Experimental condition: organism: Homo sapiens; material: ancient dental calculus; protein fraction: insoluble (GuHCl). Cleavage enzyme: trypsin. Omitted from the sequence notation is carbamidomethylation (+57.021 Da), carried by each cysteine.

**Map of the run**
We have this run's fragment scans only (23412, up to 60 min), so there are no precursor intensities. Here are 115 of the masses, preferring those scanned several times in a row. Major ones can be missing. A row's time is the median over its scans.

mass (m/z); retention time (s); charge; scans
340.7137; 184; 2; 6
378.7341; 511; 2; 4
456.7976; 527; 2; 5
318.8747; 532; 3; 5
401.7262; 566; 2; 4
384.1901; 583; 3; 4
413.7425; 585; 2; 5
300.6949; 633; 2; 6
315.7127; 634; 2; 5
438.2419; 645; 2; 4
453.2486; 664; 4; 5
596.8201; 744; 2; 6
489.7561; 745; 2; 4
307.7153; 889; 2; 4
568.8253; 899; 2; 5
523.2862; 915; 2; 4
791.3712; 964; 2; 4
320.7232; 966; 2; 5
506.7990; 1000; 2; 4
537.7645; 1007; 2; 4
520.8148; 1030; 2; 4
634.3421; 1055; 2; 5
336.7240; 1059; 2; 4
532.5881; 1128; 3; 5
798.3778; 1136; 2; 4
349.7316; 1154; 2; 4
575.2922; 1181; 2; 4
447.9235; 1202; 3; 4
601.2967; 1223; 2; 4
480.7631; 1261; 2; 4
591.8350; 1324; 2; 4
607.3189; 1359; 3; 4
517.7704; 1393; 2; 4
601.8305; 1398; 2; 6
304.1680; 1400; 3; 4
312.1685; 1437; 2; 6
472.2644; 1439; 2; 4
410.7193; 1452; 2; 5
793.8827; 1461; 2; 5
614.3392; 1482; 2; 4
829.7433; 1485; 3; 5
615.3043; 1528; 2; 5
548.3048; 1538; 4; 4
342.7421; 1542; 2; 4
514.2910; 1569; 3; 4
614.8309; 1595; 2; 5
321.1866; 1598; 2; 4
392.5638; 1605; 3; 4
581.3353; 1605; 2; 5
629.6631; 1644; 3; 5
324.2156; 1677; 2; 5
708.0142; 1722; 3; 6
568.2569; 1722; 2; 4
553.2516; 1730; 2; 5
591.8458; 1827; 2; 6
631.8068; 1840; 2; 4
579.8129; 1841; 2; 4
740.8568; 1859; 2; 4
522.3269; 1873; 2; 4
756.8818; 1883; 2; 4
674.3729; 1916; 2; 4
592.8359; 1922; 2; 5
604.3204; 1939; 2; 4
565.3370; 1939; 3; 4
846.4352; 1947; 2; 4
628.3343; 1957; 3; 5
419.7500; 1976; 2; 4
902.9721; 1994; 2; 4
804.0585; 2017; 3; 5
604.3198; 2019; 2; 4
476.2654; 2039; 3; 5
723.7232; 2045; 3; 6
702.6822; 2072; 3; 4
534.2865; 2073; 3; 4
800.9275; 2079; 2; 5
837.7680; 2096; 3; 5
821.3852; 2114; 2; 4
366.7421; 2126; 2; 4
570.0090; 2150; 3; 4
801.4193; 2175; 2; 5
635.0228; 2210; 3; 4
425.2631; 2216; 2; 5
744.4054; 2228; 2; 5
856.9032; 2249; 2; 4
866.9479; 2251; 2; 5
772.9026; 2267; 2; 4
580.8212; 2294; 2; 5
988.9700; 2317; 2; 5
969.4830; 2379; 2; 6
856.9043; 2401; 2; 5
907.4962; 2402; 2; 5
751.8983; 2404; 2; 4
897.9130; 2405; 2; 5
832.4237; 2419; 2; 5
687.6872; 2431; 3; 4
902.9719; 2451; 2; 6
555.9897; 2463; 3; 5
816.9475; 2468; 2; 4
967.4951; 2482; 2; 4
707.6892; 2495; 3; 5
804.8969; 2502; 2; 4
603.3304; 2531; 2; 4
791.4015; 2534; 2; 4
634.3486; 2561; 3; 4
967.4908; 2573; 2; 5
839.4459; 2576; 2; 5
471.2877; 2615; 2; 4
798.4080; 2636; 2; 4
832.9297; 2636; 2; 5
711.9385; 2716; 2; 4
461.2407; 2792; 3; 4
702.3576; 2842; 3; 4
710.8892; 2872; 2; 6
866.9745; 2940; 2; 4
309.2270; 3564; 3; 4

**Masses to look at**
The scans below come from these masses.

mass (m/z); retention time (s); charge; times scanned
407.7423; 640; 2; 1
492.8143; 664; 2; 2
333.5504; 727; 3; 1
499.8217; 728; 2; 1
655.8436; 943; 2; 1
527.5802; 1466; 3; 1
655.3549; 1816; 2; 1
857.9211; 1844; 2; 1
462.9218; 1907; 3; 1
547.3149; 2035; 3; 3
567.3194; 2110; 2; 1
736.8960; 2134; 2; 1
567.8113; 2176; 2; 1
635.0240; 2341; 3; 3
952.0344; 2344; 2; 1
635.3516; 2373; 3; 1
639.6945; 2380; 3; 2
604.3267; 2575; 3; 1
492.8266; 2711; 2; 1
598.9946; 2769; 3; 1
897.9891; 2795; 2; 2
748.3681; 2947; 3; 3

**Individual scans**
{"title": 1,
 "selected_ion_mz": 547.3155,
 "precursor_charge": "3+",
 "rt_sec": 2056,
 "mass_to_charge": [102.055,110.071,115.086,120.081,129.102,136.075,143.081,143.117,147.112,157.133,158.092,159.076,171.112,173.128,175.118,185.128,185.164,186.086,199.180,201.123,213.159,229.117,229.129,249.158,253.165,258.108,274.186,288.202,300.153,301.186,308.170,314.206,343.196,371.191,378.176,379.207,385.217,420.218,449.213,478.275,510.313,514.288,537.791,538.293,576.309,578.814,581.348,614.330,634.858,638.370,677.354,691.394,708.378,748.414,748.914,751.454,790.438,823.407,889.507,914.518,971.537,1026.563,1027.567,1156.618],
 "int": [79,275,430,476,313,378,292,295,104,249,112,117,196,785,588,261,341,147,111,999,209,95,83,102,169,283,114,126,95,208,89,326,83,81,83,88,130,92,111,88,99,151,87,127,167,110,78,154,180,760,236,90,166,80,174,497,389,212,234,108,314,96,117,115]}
Ions assigned:
ion	m/z
immonium H	110.071
immonium Y	136.075
int(VA-CO)	143.117
y(1)-NH3	158.092
int(VA)	171.112
a(2)	173.128
y(1)	175.118
int(LV-CO)	185.164
int(AGG)	186.086
b(2)	201.123
int(LV)	213.159
y(2)	274.186
int(AHV)	308.170
b(3)	314.206
int(IGAH)	379.207
y(4)	510.313
y(12)++	578.814
y(5)	581.348
y(13)++	614.330
y(6)	638.370
y(7)	751.454
y(8)	914.518
y(9)	971.537
y(12)	1156.618
Candidate: SILVAGGAGYIGAHVVR (very strong, 99%)

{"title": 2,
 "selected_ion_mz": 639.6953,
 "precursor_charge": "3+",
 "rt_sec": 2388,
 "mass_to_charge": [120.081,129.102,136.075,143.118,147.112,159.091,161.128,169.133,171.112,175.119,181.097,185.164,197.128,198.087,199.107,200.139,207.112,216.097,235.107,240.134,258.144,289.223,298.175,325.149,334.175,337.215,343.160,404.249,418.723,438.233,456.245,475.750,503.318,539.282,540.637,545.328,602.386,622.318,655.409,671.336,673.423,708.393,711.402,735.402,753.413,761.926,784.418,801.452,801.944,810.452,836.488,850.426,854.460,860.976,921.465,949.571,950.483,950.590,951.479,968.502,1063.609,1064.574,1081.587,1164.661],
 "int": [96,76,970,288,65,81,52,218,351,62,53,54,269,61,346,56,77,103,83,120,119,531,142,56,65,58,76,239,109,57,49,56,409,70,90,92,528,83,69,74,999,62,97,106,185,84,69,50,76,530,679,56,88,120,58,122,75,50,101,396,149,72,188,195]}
Ions assigned:
ion	m/z
y(1)-H2O	129.102
immonium Y	136.075
int(AV-CO)	143.118
y(1)	147.112
a(2)	169.133
int(AV)	171.112
int(PT-H2O)	181.097
b(2)	197.128
int(TN-H2O)	198.087
int(PT)	199.107
int(YA-CO)	207.112
int(TN)	216.097
int(YA)	235.107
int(DK[Methyl])	258.144
y(2)	289.223
b(3)	298.175
int(YAV)	334.175
y(6)++	337.215
int(PTGS)	343.160
y(3)	404.249
int(PTGSL)	456.245
y(4)	503.318
y(15)+++	540.637
y(5)	602.386
b(7)-H2O	622.318
y(6)-H2O	655.409
y(6)	673.423
y(13)++	711.402
b(8)-H2O	735.402
b(8)	753.413
y(14)++	761.926
y(15)-H2O++	801.452
y(15)-NH3++	801.944
y(15)++	810.452
y(7)	836.488
b(9)	854.460
y(16)++	860.976
y(8)	949.571
b(10)-NH3	951.479
b(10)	968.502
y(9)	1063.609
b(11)	1081.587
y(10)	1164.661
Candidate: VPTPTGSLTNLYAVVDK[Methyl]K (weak, 60%); alternatively VPTPTGSLTNLYAVVDKK[Methyl] (very weak, 25%)

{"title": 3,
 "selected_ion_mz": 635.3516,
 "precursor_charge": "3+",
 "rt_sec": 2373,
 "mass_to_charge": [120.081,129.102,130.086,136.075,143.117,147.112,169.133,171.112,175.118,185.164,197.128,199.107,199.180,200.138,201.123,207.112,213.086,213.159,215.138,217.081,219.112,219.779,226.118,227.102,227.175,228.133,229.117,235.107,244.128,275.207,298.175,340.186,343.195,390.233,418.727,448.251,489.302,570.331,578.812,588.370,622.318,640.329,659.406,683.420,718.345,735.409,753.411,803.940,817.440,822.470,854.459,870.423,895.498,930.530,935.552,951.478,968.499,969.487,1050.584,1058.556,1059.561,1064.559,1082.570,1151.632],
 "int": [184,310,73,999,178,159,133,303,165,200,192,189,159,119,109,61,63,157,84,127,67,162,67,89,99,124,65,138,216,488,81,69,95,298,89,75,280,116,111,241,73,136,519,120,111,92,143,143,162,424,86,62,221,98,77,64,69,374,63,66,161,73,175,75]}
Ions assigned:
ion	m/z
y(1)-H2O	129.102
y(1)-NH3	130.086
immonium Y	136.075
int(AV-CO)	143.117
y(1)	147.112
a(2)	169.133
int(AV)	171.112
b(2)	197.128
int(PT)	199.107
int(SL)	201.123
int(YA-CO)	207.112
int(LT)	215.138
int(TN[Deamidated])	217.081
int(N[Deamidated]L)	229.117
int(YA)	235.107
int(DK)	244.128
y(2)	275.207
b(3)	298.175
int(VDK)	343.195
y(3)	390.233
y(4)	489.302
y(5)	588.370
b(7)-H2O	622.318
b(7)	640.329
y(6)	659.406
b(8)-H2O	735.409
b(8)	753.411
y(15)++	803.940
y(7)	822.470
b(9)	854.459
y(8)	935.552
b(10)-H2O	951.478
b(10)	969.487
y(9)	1050.584
b(11)-H2O	1064.559
b(11)	1082.570
y(10)	1151.632
Candidate: VPTPTGSLTN[Deamidated]LYAVVDKK (strong, 95%)

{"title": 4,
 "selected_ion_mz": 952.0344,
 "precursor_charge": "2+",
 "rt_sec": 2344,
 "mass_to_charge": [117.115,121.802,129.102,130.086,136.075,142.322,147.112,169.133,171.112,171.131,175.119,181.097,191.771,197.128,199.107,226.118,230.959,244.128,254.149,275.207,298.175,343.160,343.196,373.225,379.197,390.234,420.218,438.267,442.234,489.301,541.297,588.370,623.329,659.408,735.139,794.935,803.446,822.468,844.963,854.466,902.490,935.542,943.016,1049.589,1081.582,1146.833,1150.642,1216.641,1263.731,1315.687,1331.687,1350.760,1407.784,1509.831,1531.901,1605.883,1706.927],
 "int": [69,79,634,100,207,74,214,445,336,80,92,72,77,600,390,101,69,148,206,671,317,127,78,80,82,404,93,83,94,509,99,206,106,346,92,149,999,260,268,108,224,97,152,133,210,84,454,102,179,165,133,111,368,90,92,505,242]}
Compared with scan 3, the neutral mass is about 0.98 Da lighter. The peaks in common include scan 3's b(9), y(1), y(2), y(3), y(4), y(5), y(6) and y(7). Moved by the same mass, divided by the ion's charge: that scan's b(11) to 1081.582, y(9) to 1049.589, y(10) to 1150.642, y(15)++ to 803.446.
Ions assigned:
ion	m/z
y(1)-H2O	129.102
y(1)-NH3	130.086
immonium Y	136.075
y(1)	147.112
a(2)	169.133
int(AV)	171.112
int(PT-H2O)	181.097
b(2)	197.128
int(PT)	199.107
int(DK)	244.128
y(2)	275.207
b(3)	298.175
int(PTGS)	343.160
int(VDK)	343.196
y(3)	390.234
y(4)	489.301
y(5)	588.370
y(6)	659.408
y(15)-NH3++	794.935
y(15)++	803.446
y(7)	822.468
y(16)-H2O++	844.963
b(9)	854.466
y(17)++	902.490
precursor-H2O++	943.016
y(9)	1049.589
b(11)	1081.582
y(10)	1150.642
y(11)	1263.731
b(13)	1315.687
y(12)	1350.760
y(13)	1407.784
y(15)	1605.883
y(16)	1706.927
Candidate: VPTPTGSLTNLYAVVDKK (very strong, 99%)

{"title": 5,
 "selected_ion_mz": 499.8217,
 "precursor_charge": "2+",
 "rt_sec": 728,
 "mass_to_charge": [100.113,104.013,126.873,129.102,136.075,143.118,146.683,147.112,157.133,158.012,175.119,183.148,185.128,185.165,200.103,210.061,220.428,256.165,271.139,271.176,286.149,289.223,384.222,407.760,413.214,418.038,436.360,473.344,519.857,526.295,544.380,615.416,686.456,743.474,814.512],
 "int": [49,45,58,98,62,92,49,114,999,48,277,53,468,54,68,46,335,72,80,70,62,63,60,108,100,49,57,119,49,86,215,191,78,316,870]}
Ions assigned:
ion	m/z
y(1)-H2O	129.102
y(1)	147.112
a(2)	157.133
b(2)	185.128
int(AGA)	200.103
b(3)	256.165
int(AGAA)	271.139
y(2)	289.223
b(5)	384.222
y(9)++	407.760
y(4)	473.344
b(7)	526.295
y(5)	544.380
y(6)	615.416
y(7)	686.456
y(8)	743.474
y(9)	814.512
Candidate: AIAGAAAALK[Methyl]K (strong, 90%)

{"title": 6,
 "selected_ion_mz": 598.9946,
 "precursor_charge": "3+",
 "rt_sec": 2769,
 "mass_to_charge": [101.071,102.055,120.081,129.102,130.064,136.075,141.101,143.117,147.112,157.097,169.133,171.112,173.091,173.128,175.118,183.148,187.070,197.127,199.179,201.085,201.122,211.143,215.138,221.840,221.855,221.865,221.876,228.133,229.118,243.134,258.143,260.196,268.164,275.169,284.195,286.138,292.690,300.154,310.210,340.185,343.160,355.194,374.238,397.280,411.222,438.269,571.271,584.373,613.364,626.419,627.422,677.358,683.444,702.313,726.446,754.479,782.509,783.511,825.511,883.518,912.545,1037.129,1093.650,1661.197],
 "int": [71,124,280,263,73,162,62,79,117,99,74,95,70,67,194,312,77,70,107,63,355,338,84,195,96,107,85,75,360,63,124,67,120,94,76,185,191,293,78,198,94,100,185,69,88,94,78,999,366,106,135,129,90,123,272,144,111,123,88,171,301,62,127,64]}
Ions assigned:
ion	m/z
immonium Q	101.071
immonium E	102.055
y(1)-H2O	129.102
y(1)	147.112
a(3)	258.143
int(AVP)	268.164
y(2)	275.169
b(3)	286.138
y(5)++	292.690
int(EAV)	300.154
int(VPL)	310.210
int(PLE)	340.185
b(4)	343.160
y(3)	374.238
int(PLEA)	411.222
int(PLVQ)	438.269
b(6)	571.271
y(5)	584.373
y(6)	683.444
b(7)	702.313
y(7)	754.479
y(8)	883.518
y(10)	1093.650
Candidate: GDLGVEMPLEAVPLVQK (very strong, 99%)

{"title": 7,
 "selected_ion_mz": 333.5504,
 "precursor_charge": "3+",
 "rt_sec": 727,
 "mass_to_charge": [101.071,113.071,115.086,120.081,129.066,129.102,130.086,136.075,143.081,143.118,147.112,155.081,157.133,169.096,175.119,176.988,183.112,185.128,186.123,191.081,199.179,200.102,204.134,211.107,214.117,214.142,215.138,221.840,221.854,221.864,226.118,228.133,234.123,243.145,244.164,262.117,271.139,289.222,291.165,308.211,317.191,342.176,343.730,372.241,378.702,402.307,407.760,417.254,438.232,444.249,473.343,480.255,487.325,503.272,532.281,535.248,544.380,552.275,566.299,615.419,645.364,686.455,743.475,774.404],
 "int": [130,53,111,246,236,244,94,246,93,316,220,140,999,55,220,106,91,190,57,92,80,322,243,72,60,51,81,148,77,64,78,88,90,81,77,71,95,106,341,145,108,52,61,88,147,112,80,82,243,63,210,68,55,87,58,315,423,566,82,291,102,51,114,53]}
Same neutral mass as scan 5, in a different charge state and at about the same time. Shared peaks include scan 5's y(1), y(2), y(4), y(5), y(6), y(7), y(8) and y(9)++.
Ions assigned:
ion	m/z
y(1)-H2O	129.102
y(1)-NH3	130.086
y(1)	147.112
a(2)	157.133
b(2)	185.128
int(AGA)	200.102
int(AAA)	214.117
int(AGAA)	271.139
y(2)	289.222
y(6)++	308.211
y(7)++	343.730
y(8)++	372.241
y(3)	402.307
y(9)++	407.760
y(4)	473.343
y(5)	544.380
y(6)	615.419
y(7)	686.455
y(8)	743.475
Candidate: AIAGAAAALK[Methyl]K (strong, 90%)

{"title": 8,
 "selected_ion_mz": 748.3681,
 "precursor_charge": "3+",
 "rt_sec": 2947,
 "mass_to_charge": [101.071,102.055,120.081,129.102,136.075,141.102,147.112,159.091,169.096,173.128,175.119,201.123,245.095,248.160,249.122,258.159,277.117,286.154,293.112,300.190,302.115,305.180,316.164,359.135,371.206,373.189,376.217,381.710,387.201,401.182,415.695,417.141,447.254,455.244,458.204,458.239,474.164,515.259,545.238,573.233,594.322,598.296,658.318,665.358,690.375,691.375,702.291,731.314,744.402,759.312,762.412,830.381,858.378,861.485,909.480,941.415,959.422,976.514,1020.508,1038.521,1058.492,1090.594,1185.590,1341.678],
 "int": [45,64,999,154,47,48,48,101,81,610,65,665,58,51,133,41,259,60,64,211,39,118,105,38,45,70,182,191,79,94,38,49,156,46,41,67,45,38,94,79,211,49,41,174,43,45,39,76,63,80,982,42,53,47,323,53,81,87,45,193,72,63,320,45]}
Ions assigned:
ion	m/z
immonium E	102.055
immonium F	120.081
y(1)-H2O	129.102
int(PA-CO)	141.102
y(1)	147.112
immonium W	159.091
int(PA)	169.096
a(2)	173.128
b(2)	201.123
int(PM[Oxidation])	245.095
y(2)	248.160
int(FE-CO)	249.122
int(VW-CO)	258.159
int(FE)	277.117
int(VW)	286.154
b(3)	300.190
int(WN[Deamidated])	302.115
y(3)	305.180
int(FPA)	316.164
int(WN[Deamidated]G)	359.135
y(4)	376.217
y(8)++	381.710
int(PAFA)	387.201
int(VWN[Deamidated])	401.182
int(N[Deamidated]GPM[Oxidation])	417.141
y(5)	447.254
y(9)++	455.244
int(VWN[Deamidated]G)	458.204
int(PAFAA)	458.239
int(PAFAAG)	515.259
y(6)	594.322
b(6)	658.318
y(7)	665.358
y(8)-H2O	744.402
y(8)	762.412
y(9)	909.480
b(9)-H2O	941.415
b(9)	959.422
y(10)-H2O	1020.508
y(10)	1038.521
b(10)	1058.492
y(11)	1185.590
y(13)	1341.678
Candidate: TVVWN[Deamidated]GPM[Oxidation]GVFEFPAFAAGTK (moderate, 70%); alternatively TVVWN[Deamidated]GP[Oxidation]MGVFEFPAFAAGTK (very weak, 25%)

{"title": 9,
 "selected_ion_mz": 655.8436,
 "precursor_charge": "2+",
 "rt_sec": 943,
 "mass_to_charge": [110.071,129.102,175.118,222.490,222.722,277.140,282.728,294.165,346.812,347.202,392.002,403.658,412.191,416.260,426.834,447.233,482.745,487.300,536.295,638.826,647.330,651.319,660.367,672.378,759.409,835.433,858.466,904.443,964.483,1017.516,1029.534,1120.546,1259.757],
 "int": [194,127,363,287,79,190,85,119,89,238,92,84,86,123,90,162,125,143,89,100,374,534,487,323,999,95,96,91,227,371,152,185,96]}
Ions assigned: none made
Candidate: no peptide assigned

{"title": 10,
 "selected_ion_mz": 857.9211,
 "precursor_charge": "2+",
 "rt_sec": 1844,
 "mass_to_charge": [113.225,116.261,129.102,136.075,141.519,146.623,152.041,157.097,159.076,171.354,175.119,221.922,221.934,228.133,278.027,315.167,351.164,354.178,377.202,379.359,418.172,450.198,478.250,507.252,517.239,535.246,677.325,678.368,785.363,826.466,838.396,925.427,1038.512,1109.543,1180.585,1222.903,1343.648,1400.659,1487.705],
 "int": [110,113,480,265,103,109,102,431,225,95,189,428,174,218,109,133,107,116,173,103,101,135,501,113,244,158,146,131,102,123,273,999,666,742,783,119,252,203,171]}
Ions assigned:
ion	m/z
a(2)	129.102
immonium Y	136.075
b(2)	157.097
int(AS)	159.076
b(3)	228.133
b(4)	315.167
b(5)-H2O	354.178
y(3)	377.202
y(4)	478.250
a(6)	507.252
b(6)-H2O	517.239
b(6)	535.246
b(8)	677.325
y(6)	678.368
y(7)	838.396
y(8)	925.427
y(9)	1038.512
y(10)	1109.543
y(11)	1180.585
y(12)	1343.648
y(13)	1400.659
y(14)	1487.705
Candidate: GVASGYAAISCTVTTEK (very strong, 99%)

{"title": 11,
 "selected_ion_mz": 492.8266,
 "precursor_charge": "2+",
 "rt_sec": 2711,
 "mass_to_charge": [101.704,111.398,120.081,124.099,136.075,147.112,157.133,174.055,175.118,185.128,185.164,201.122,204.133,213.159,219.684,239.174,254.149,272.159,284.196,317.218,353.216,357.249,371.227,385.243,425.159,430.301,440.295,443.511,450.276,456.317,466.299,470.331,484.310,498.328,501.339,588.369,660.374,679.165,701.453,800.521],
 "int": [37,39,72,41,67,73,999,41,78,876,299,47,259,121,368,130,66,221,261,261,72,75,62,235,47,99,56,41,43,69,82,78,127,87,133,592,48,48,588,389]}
Ions assigned:
ion	m/z
y(1)	147.112
a(2)	157.133
b(2)	185.128
int(LV-CO)	185.164
int(LS)	201.122
y(2)	204.133
int(LV)	213.159
int(LSA-H2O)	254.149
int(LSA)	272.159
b(3)	284.196
y(3)	317.218
int(VLSA)	371.227
int(LSAL)	385.243
y(4)	430.301
a(5)	456.317
b(5)-H2O	466.299
b(5)	484.310
y(5)	501.339
y(6)	588.369
y(7)	701.453
y(8)	800.521
Candidate: ALVLSALLGK (very strong, 99%)

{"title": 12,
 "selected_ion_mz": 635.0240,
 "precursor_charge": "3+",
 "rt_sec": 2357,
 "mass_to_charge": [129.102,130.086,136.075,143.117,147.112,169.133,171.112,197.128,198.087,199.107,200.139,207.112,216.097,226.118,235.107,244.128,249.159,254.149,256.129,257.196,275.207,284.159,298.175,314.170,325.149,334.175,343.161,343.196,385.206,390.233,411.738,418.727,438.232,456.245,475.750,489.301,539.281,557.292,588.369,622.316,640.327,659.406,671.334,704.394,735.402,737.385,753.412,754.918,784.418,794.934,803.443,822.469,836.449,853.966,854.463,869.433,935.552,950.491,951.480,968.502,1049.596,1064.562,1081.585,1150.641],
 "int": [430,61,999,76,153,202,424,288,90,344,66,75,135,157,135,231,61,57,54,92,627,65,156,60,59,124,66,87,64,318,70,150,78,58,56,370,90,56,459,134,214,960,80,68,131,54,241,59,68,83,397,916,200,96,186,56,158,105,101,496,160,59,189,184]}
The same neutral mass as scan 4, in a different charge state and at about the same time. Recurring here: scan 4's y(3), y(4), y(5), y(6), y(7), y(9), y(10) and y(15)++.
Ions assigned:
ion	m/z
y(1)-H2O	129.102
y(1)-NH3	130.086
immonium Y	136.075
int(AV-CO)	143.117
y(1)	147.112
a(2)	169.133
int(AV)	171.112
b(2)	197.128
int(TN-H2O)	198.087
int(PT)	199.107
int(YA-CO)	207.112
int(TN)	216.097
int(YA)	235.107
int(DK)	244.128
int(PTG)	256.129
y(2)-H2O	257.196
y(2)	275.207
b(3)	298.175
int(VVD)	314.170
int(YAV)	334.175
int(PTGS)	343.161
int(VDK)	343.196
int(AVVD)	385.206
y(3)	390.233
y(7)++	411.738
int(PTGSL)	456.245
y(4)	489.301
int(PTGSLT)	557.292
y(5)	588.369
b(7)-H2O	622.316
b(7)	640.327
y(6)	659.406
y(13)++	704.394
b(8)-H2O	735.402
b(8)	753.412
y(14)++	754.918
y(15)-NH3++	794.934
y(15)++	803.443
y(7)	822.469
b(9)-H2O	836.449
y(16)++	853.966
b(9)	854.463
y(8)	935.552
b(10)-H2O	950.491
b(10)-NH3	951.480
b(10)	968.502
y(9)	1049.596
b(11)-NH3	1064.562
b(11)	1081.585
y(10)	1150.641
Candidate: VPTPTGSLTNLYAVVDKK (strong, 95%); alternatively PVTPTGSLTNLYAVVDKK (very weak, 5%)

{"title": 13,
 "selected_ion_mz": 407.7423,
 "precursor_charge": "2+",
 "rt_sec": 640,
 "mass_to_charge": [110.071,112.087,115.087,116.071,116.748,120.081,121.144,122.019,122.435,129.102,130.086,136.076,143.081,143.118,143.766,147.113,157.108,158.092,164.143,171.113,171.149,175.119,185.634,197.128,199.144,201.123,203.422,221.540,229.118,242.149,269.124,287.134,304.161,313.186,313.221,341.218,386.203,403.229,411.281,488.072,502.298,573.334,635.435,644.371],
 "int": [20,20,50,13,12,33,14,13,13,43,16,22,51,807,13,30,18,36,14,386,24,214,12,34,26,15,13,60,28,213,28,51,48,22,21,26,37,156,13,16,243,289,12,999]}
Ions assigned:
ion	m/z
immonium R-NH3	112.087
int(AA-CO)	115.087
int(AA)	143.081
a(2)	143.118
y(1)-H2O	157.108
y(1)-NH3	158.092
b(2)	171.113
int(VV-CO)	171.149
y(1)	175.119
int(VV)	199.144
int(VE-CO)	201.123
int(VE)	229.118
b(3)	242.149
y(2)-NH3	287.134
y(2)	304.161
b(4)	313.186
int(VAAV)	341.218
y(3)-NH3	386.203
y(3)	403.229
y(4)	502.298
y(5)	573.334
y(6)	644.371
Candidate: AVAAVVER (strong, 95%)

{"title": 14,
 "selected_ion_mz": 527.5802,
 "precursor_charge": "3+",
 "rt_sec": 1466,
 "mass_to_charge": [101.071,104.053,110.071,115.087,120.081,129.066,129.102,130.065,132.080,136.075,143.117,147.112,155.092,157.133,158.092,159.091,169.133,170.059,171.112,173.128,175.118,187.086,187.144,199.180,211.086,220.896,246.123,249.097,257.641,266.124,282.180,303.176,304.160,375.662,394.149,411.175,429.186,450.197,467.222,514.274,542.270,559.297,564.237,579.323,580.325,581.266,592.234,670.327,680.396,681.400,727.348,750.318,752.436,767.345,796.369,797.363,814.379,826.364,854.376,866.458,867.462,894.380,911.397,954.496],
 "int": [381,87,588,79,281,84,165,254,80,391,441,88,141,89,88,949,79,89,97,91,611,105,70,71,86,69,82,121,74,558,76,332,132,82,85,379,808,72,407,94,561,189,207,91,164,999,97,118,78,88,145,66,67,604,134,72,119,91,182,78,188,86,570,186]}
Ions assigned:
ion	m/z
immonium Q	101.071
immonium H	110.071
immonium Y	136.075
y(1)-NH3	158.092
immonium W	159.091
y(1)	175.118
b(2)-NH3	249.097
b(2)	266.124
y(2)	304.160
y(5)-NH3++	375.662
b(3)-H2O	411.175
b(3)	429.186
y(3)-NH3	450.197
y(3)	467.222
a(4)	514.274
b(4)	542.270
y(4)-NH3	564.237
y(4)	581.266
b(5)	670.327
b(6)	727.348
y(5)-NH3	750.318
y(5)	767.345
b(7)-H2O	796.369
b(7)	814.379
y(6)	854.376
y(7)	911.397
Candidate: HQYLQGSWNYER (very strong, 99%)

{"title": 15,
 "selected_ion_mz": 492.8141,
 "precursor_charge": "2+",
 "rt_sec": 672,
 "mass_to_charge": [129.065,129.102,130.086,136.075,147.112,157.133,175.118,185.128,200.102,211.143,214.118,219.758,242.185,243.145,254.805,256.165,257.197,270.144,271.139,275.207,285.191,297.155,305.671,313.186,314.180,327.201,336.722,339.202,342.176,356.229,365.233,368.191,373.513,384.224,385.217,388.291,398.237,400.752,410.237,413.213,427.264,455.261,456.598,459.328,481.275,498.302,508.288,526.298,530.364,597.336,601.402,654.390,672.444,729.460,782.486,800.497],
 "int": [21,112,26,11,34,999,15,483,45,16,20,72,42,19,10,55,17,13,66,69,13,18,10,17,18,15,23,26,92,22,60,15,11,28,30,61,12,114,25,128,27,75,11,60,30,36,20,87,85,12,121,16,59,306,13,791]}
Compared with scan 5, the neutral mass is about 14.02 Da lighter. Recurring here: that scan's b(2), b(3), b(5), b(7) and y(1). Moved by the same mass: scan 5's y(2) to 275.207, y(4) to 459.328, y(5) to 530.364, y(6) to 601.402, y(7) to 672.444.
Ions assigned:
ion	m/z
int(AG)	129.065
y(1)-H2O	129.102
y(1)-NH3	130.086
y(1)	147.112
a(2)	157.133
b(2)	185.128
int(AGA)	200.102
int(AAA)	214.118
int(LK)	242.185
b(3)	256.165
y(2)-H2O	257.197
int(AGAA)	271.139
y(2)	275.207
a(4)	285.191
b(4)	313.186
int(AAAL)	327.201
y(7)++	336.722
a(5)	356.229
y(8)++	365.233
b(5)	384.224
y(3)	388.291
y(9)++	400.752
a(6)	427.264
b(6)	455.261
y(4)	459.328
a(7)	498.302
b(7)-H2O	508.288
b(7)	526.298
y(5)	530.364
b(8)	597.336
y(6)	601.402
y(7)	672.444
y(8)	729.460
y(9)	800.497
Candidate: AIAGAAAALKK (very strong, 99%)

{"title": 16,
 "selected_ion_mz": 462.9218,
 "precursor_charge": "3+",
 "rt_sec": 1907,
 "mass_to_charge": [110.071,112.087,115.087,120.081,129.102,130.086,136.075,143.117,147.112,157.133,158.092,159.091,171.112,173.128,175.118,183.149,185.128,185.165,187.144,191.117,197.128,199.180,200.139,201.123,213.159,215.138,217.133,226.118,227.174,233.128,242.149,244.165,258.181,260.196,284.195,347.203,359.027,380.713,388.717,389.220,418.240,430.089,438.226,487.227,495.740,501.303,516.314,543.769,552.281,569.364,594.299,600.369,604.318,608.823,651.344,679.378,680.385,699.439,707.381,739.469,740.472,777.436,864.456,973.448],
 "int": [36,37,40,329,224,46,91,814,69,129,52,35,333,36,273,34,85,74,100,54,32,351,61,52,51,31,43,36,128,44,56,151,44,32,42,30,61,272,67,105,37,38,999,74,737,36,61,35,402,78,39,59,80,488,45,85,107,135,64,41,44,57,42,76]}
Ions assigned:
ion	m/z
immonium R-NH3	112.087
a(2)	143.117
y(1)-NH3	158.092
immonium W	159.091
b(2)	171.112
y(1)	175.118
int(VL-CO)	185.165
int(LI-CO)	199.180
int(VL)	213.159
int(LI)	227.174
b(3)	284.195
y(3)	347.203
y(6)++	380.713
y(4)	418.240
y(7)++	438.226
y(8)-NH3++	487.227
y(8)++	495.740
y(9)-NH3++	543.769
y(9)++	552.281
y(5)	604.318
y(10)++	608.823
y(8)-NH3	973.448
Candidate: AVLIDDRWATAR (very strong, 99%)

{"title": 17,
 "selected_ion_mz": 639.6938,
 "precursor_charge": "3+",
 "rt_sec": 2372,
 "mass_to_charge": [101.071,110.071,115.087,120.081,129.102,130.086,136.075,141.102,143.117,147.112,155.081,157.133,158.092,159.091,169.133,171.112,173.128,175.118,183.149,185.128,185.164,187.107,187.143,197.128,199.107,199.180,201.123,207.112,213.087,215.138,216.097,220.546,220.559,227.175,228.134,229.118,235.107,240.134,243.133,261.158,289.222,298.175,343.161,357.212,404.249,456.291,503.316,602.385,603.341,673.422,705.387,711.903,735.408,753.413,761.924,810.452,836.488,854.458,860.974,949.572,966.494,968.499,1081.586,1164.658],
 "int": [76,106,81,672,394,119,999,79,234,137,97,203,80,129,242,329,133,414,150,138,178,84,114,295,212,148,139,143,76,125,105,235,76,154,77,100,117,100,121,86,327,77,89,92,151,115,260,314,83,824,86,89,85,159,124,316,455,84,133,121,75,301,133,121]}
Compared with scan 4, the neutral mass is about 14.01 Da heavier. Shared peaks include scan 4's b(2), b(3), b(9), b(11) and y(1). Shifted by that mass: scan 4's y(3) to 404.249, y(4) to 503.316, y(5) to 602.385, y(6) to 673.422, y(7) to 836.488.
Ions assigned:
ion	m/z
y(1)-H2O	129.102
y(1)-NH3	130.086
immonium Y	136.075
int(AV-CO)	143.117
y(1)	147.112
a(2)	169.133
int(AV)	171.112
int(SL-CO)	173.128
int(LT-CO)	187.143
b(2)	197.128
int(PT)	199.107
int(SL)	201.123
int(YA-CO)	207.112
int(LT)	215.138
int(TN)	216.097
int(NL)	228.134
int(YA)	235.107
y(2)	289.222
b(3)	298.175
int(PTGS)	343.161
int(VDK[Methyl])	357.212
y(3)	404.249
y(4)	503.316
y(5)	602.385
y(6)	673.422
b(8)-H2O	735.408
b(8)	753.413
y(14)++	761.924
y(15)++	810.452
y(7)	836.488
b(9)	854.458
y(16)++	860.974
y(8)	949.572
b(10)	968.499
b(11)	1081.586
y(10)	1164.658
Candidate: VPTPTGSLTNLYAVVDK[Methyl]K (strong, 90%)

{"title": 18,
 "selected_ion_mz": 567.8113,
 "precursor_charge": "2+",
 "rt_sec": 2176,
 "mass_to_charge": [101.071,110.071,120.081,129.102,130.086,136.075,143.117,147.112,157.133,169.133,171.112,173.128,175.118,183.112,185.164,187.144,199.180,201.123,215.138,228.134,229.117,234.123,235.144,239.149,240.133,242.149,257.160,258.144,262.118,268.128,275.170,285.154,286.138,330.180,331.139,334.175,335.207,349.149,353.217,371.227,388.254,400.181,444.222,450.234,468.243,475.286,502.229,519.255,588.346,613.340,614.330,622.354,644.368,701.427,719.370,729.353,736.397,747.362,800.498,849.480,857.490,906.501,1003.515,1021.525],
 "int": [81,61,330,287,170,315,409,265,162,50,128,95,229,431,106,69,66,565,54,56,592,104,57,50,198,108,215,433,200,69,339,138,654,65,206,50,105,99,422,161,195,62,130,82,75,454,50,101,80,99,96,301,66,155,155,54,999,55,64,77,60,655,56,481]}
Ions assigned:
ion	m/z
immonium Q	101.071
immonium F	120.081
y(1)-H2O	129.102
y(1)-NH3	130.086
int(GI-CO)	143.117
y(1)	147.112
int(GI)	171.112
a(2)	201.123
int(IN)	228.134
b(2)	229.117
int(NF-CO)	234.123
int(IQ)	242.149
y(2)-H2O	257.160
a(3)	258.144
int(NF)	262.118
b(3)-H2O	268.128
y(2)	275.170
int(GIN)	285.154
b(3)	286.138
int(NFS-H2O)	331.139
int(NFS)	349.149
y(3)-NH3	371.227
y(3)	388.254
int(DGIN)	400.181
y(4)	475.286
y(5)	622.354
y(6)-NH3	719.370
b(7)-H2O	729.353
y(6)	736.397
b(7)	747.362
y(7)	849.480
y(8)	906.501
y(9)-H2O	1003.515
y(9)	1021.525
Candidate: LDGINFSIQK (very strong, 99%)

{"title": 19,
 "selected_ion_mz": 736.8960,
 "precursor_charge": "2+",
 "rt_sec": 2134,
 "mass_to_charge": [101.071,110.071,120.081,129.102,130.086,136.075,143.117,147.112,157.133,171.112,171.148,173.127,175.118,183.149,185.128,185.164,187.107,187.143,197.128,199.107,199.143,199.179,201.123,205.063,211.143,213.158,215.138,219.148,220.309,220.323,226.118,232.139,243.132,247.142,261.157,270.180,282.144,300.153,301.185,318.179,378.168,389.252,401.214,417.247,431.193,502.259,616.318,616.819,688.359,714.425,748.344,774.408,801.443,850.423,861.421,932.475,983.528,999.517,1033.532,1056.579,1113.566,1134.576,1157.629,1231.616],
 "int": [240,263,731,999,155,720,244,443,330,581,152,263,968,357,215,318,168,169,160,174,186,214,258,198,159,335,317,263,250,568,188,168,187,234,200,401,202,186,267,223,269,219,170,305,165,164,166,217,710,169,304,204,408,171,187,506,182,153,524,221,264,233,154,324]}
Ions assigned:
ion	m/z
a(2)	101.071
y(1)	175.118
int(PTT-H2O)	282.144
int(PTT)	300.153
y(3)	401.214
int(PTTM)	431.193
y(4)	502.259
y(11)++	616.318
y(11)++ 13C	616.819
y(6)	688.359
y(7)	801.443
y(8)	932.475
y(9)	1033.532
y(10)	1134.576
Candidate: AGIPTTMISVTPER (very strong, 99%)

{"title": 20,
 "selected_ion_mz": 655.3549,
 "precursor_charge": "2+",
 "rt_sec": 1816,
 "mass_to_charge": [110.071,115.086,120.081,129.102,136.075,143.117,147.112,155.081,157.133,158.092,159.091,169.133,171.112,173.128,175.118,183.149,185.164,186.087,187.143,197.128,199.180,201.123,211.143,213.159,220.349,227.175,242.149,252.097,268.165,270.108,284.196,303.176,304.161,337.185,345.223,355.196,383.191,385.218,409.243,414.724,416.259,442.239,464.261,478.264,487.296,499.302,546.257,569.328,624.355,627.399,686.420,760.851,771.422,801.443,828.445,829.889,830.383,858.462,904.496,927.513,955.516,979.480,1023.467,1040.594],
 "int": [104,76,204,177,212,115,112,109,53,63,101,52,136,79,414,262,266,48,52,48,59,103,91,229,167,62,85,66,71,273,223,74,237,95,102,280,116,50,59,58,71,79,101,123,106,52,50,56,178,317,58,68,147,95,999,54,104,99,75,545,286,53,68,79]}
Ions assigned:
ion	m/z
immonium H	110.071
immonium F	120.081
int(IG-CO)	143.117
int(GP)	155.081
y(1)-NH3	158.092
int(IG)	171.112
y(1)	175.118
int(PI-CO)	183.149
int(IV-CO)	185.164
int(PI)	211.143
int(IV)	213.159
int(AIG)	242.149
b(3)-H2O	252.097
int(GPI)	268.165
b(3)	270.108
y(3)	303.176
a(4)	355.196
b(4)	383.191
y(8)++	414.724
y(4)	416.259
y(9)++	464.261
y(5)	487.296
y(11)++	569.328
y(6)	624.355
y(7)	771.422
y(8)	828.445
y(9)	927.513
y(10)	1040.594
Candidate: DGPIVGFHAIGAR (very strong, 99%)

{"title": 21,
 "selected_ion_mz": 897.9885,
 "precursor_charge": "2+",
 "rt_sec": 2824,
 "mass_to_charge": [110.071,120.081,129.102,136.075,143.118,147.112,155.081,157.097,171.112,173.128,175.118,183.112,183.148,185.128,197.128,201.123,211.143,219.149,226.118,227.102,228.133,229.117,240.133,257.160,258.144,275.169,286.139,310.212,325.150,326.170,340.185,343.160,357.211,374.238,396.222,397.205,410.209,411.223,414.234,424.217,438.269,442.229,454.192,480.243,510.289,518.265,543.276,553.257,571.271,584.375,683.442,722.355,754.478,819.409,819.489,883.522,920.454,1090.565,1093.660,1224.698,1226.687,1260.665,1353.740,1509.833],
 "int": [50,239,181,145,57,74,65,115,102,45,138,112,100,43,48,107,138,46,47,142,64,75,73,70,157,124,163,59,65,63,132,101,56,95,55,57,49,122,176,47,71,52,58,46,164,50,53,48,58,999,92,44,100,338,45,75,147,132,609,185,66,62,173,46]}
The same neutral mass as scan 6, in a different charge state. Shared peaks include that scan's y(1), y(2), y(3), y(5), y(6), y(7), y(8) and y(10).
Ions assigned:
ion	m/z
y(1)-H2O	129.102
int(LG-CO)	143.118
y(1)	147.112
int(GV)	157.097
int(LG)	171.112
int(PL-CO)	183.148
int(VP)	197.128
int(DL-CO)	201.123
int(PL)	211.143
int(VQ)	228.133
int(DL)	229.117
y(2)-H2O	257.160
a(3)	258.144
y(2)	275.169
b(3)	286.139
int(VPL)	310.212
b(4)-H2O	325.150
int(PLE)	340.185
b(4)	343.160
y(3)-NH3	357.211
y(3)	374.238
int(EAVP)	397.205
int(PLEA)	411.223
a(5)	414.234
b(5)-H2O	424.217
int(PLVQ)	438.269
b(5)	442.229
int(PLEAV)	510.289
a(6)	543.276
b(6)-H2O	553.257
b(6)	571.271
y(5)	584.375
y(6)	683.442
y(7)	754.478
y(8)	883.522
y(10)	1093.660
y(11)	1224.698
y(12)	1353.740
y(14)	1509.833
Candidate: GDLGVEMPLEAVPLVQK (very strong, 99%)

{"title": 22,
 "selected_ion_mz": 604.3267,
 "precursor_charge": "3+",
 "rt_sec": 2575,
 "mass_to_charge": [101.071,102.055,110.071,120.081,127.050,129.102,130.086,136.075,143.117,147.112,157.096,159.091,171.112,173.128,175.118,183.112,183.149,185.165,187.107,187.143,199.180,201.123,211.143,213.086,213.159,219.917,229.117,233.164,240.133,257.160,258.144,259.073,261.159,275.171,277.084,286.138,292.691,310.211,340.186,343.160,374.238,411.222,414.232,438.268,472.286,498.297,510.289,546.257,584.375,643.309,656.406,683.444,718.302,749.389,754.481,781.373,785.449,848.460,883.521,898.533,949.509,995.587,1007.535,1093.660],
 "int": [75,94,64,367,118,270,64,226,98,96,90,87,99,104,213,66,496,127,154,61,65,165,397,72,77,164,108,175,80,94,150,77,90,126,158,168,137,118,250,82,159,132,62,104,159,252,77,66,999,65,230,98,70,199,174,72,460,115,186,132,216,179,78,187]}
Against scan 21, this peptide measures about 16.00 Da heavier. Recurring here: scan 21's y(1), y(2), y(3), y(5), y(6), y(7), y(8) and y(10).
Ions assigned:
ion	m/z
immonium Q	101.071
immonium E	102.055
y(1)-H2O	129.102
y(1)-NH3	130.086
y(1)	147.112
y(2)-H2O	257.160
a(3)	258.144
y(2)	275.171
b(3)	286.138
y(5)++	292.691
int(VPL)	310.211
int(PLE)	340.186
b(4)	343.160
y(3)	374.238
int(PLEA)	411.222
int(PLVQ)	438.268
int(PLEAV)	510.289
y(5)	584.375
y(6)	683.444
b(7)	718.302
y(7)	754.481
y(8)	883.521
y(10)	1093.660
Candidate: GDLGVEM[Oxidation]PLEAVPLVQK (very strong, 99%)

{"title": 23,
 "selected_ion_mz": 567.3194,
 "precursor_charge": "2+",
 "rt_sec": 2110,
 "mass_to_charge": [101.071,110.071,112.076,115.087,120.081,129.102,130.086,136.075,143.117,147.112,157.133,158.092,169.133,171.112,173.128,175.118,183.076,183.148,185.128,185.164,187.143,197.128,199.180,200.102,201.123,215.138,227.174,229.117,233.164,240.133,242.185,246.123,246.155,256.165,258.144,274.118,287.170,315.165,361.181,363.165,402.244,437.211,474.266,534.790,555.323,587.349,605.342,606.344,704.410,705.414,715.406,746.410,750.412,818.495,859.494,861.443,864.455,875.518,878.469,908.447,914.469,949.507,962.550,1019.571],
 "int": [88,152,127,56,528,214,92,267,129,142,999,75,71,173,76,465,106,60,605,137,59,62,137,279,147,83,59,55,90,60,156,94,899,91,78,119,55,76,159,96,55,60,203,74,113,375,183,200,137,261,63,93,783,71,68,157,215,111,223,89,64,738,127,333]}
Ions assigned:
ion	m/z
immonium Q	101.071
immonium Y	136.075
a(2)	157.133
y(1)-NH3	158.092
y(1)	175.118
b(2)	185.128
int(LI-CO)	199.180
int(AQ)	200.102
int(ID-CO)	201.123
int(LI)	227.174
int(ID)	229.117
y(2)	246.155
b(3)	256.165
y(3)	361.181
int(AQY)	363.165
y(4)	474.266
y(5)	587.349
y(6)	750.412
y(7)-NH3	861.443
y(7)	878.469
y(8)	949.507
Candidate: AIAQYLIDAR (very strong, 99%)

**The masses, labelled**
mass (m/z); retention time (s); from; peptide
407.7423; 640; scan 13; AVAAVVER
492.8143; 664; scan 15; AIAGAAAALKK
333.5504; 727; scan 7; AIAGAAAALK[Methyl]K
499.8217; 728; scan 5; AIAGAAAALK[Methyl]K
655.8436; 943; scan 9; unassigned
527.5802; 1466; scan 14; HQYLQGSWNYER
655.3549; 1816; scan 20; DGPIVGFHAIGAR
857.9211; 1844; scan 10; GVASGYAAISCTVTTEK
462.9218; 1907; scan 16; AVLIDDRWATAR
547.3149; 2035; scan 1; SILVAGGAGYIGAHVVR
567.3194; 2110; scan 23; AIAQYLIDAR
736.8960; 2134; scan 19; AGIPTTMISVTPER
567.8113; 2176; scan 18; LDGINFSIQK
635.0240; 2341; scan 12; VPTPTGSLTNLYAVVDKK
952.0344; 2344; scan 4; VPTPTGSLTNLYAVVDKK
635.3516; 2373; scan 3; VPTPTGSLTN[Deamidated]LYAVVDKK
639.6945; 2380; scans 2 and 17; VPTPTGSLTNLYAVVDK[Methyl]K
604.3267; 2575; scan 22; GDLGVEM[Oxidation]PLEAVPLVQK
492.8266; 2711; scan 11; ALVLSALLGK
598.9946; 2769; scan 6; GDLGVEMPLEAVPLVQK
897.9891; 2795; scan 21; GDLGVEMPLEAVPLVQK
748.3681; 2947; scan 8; TVVWN[Deamidated]GPM[Oxidation]GVFEFPAFAAGTK (site uncertain)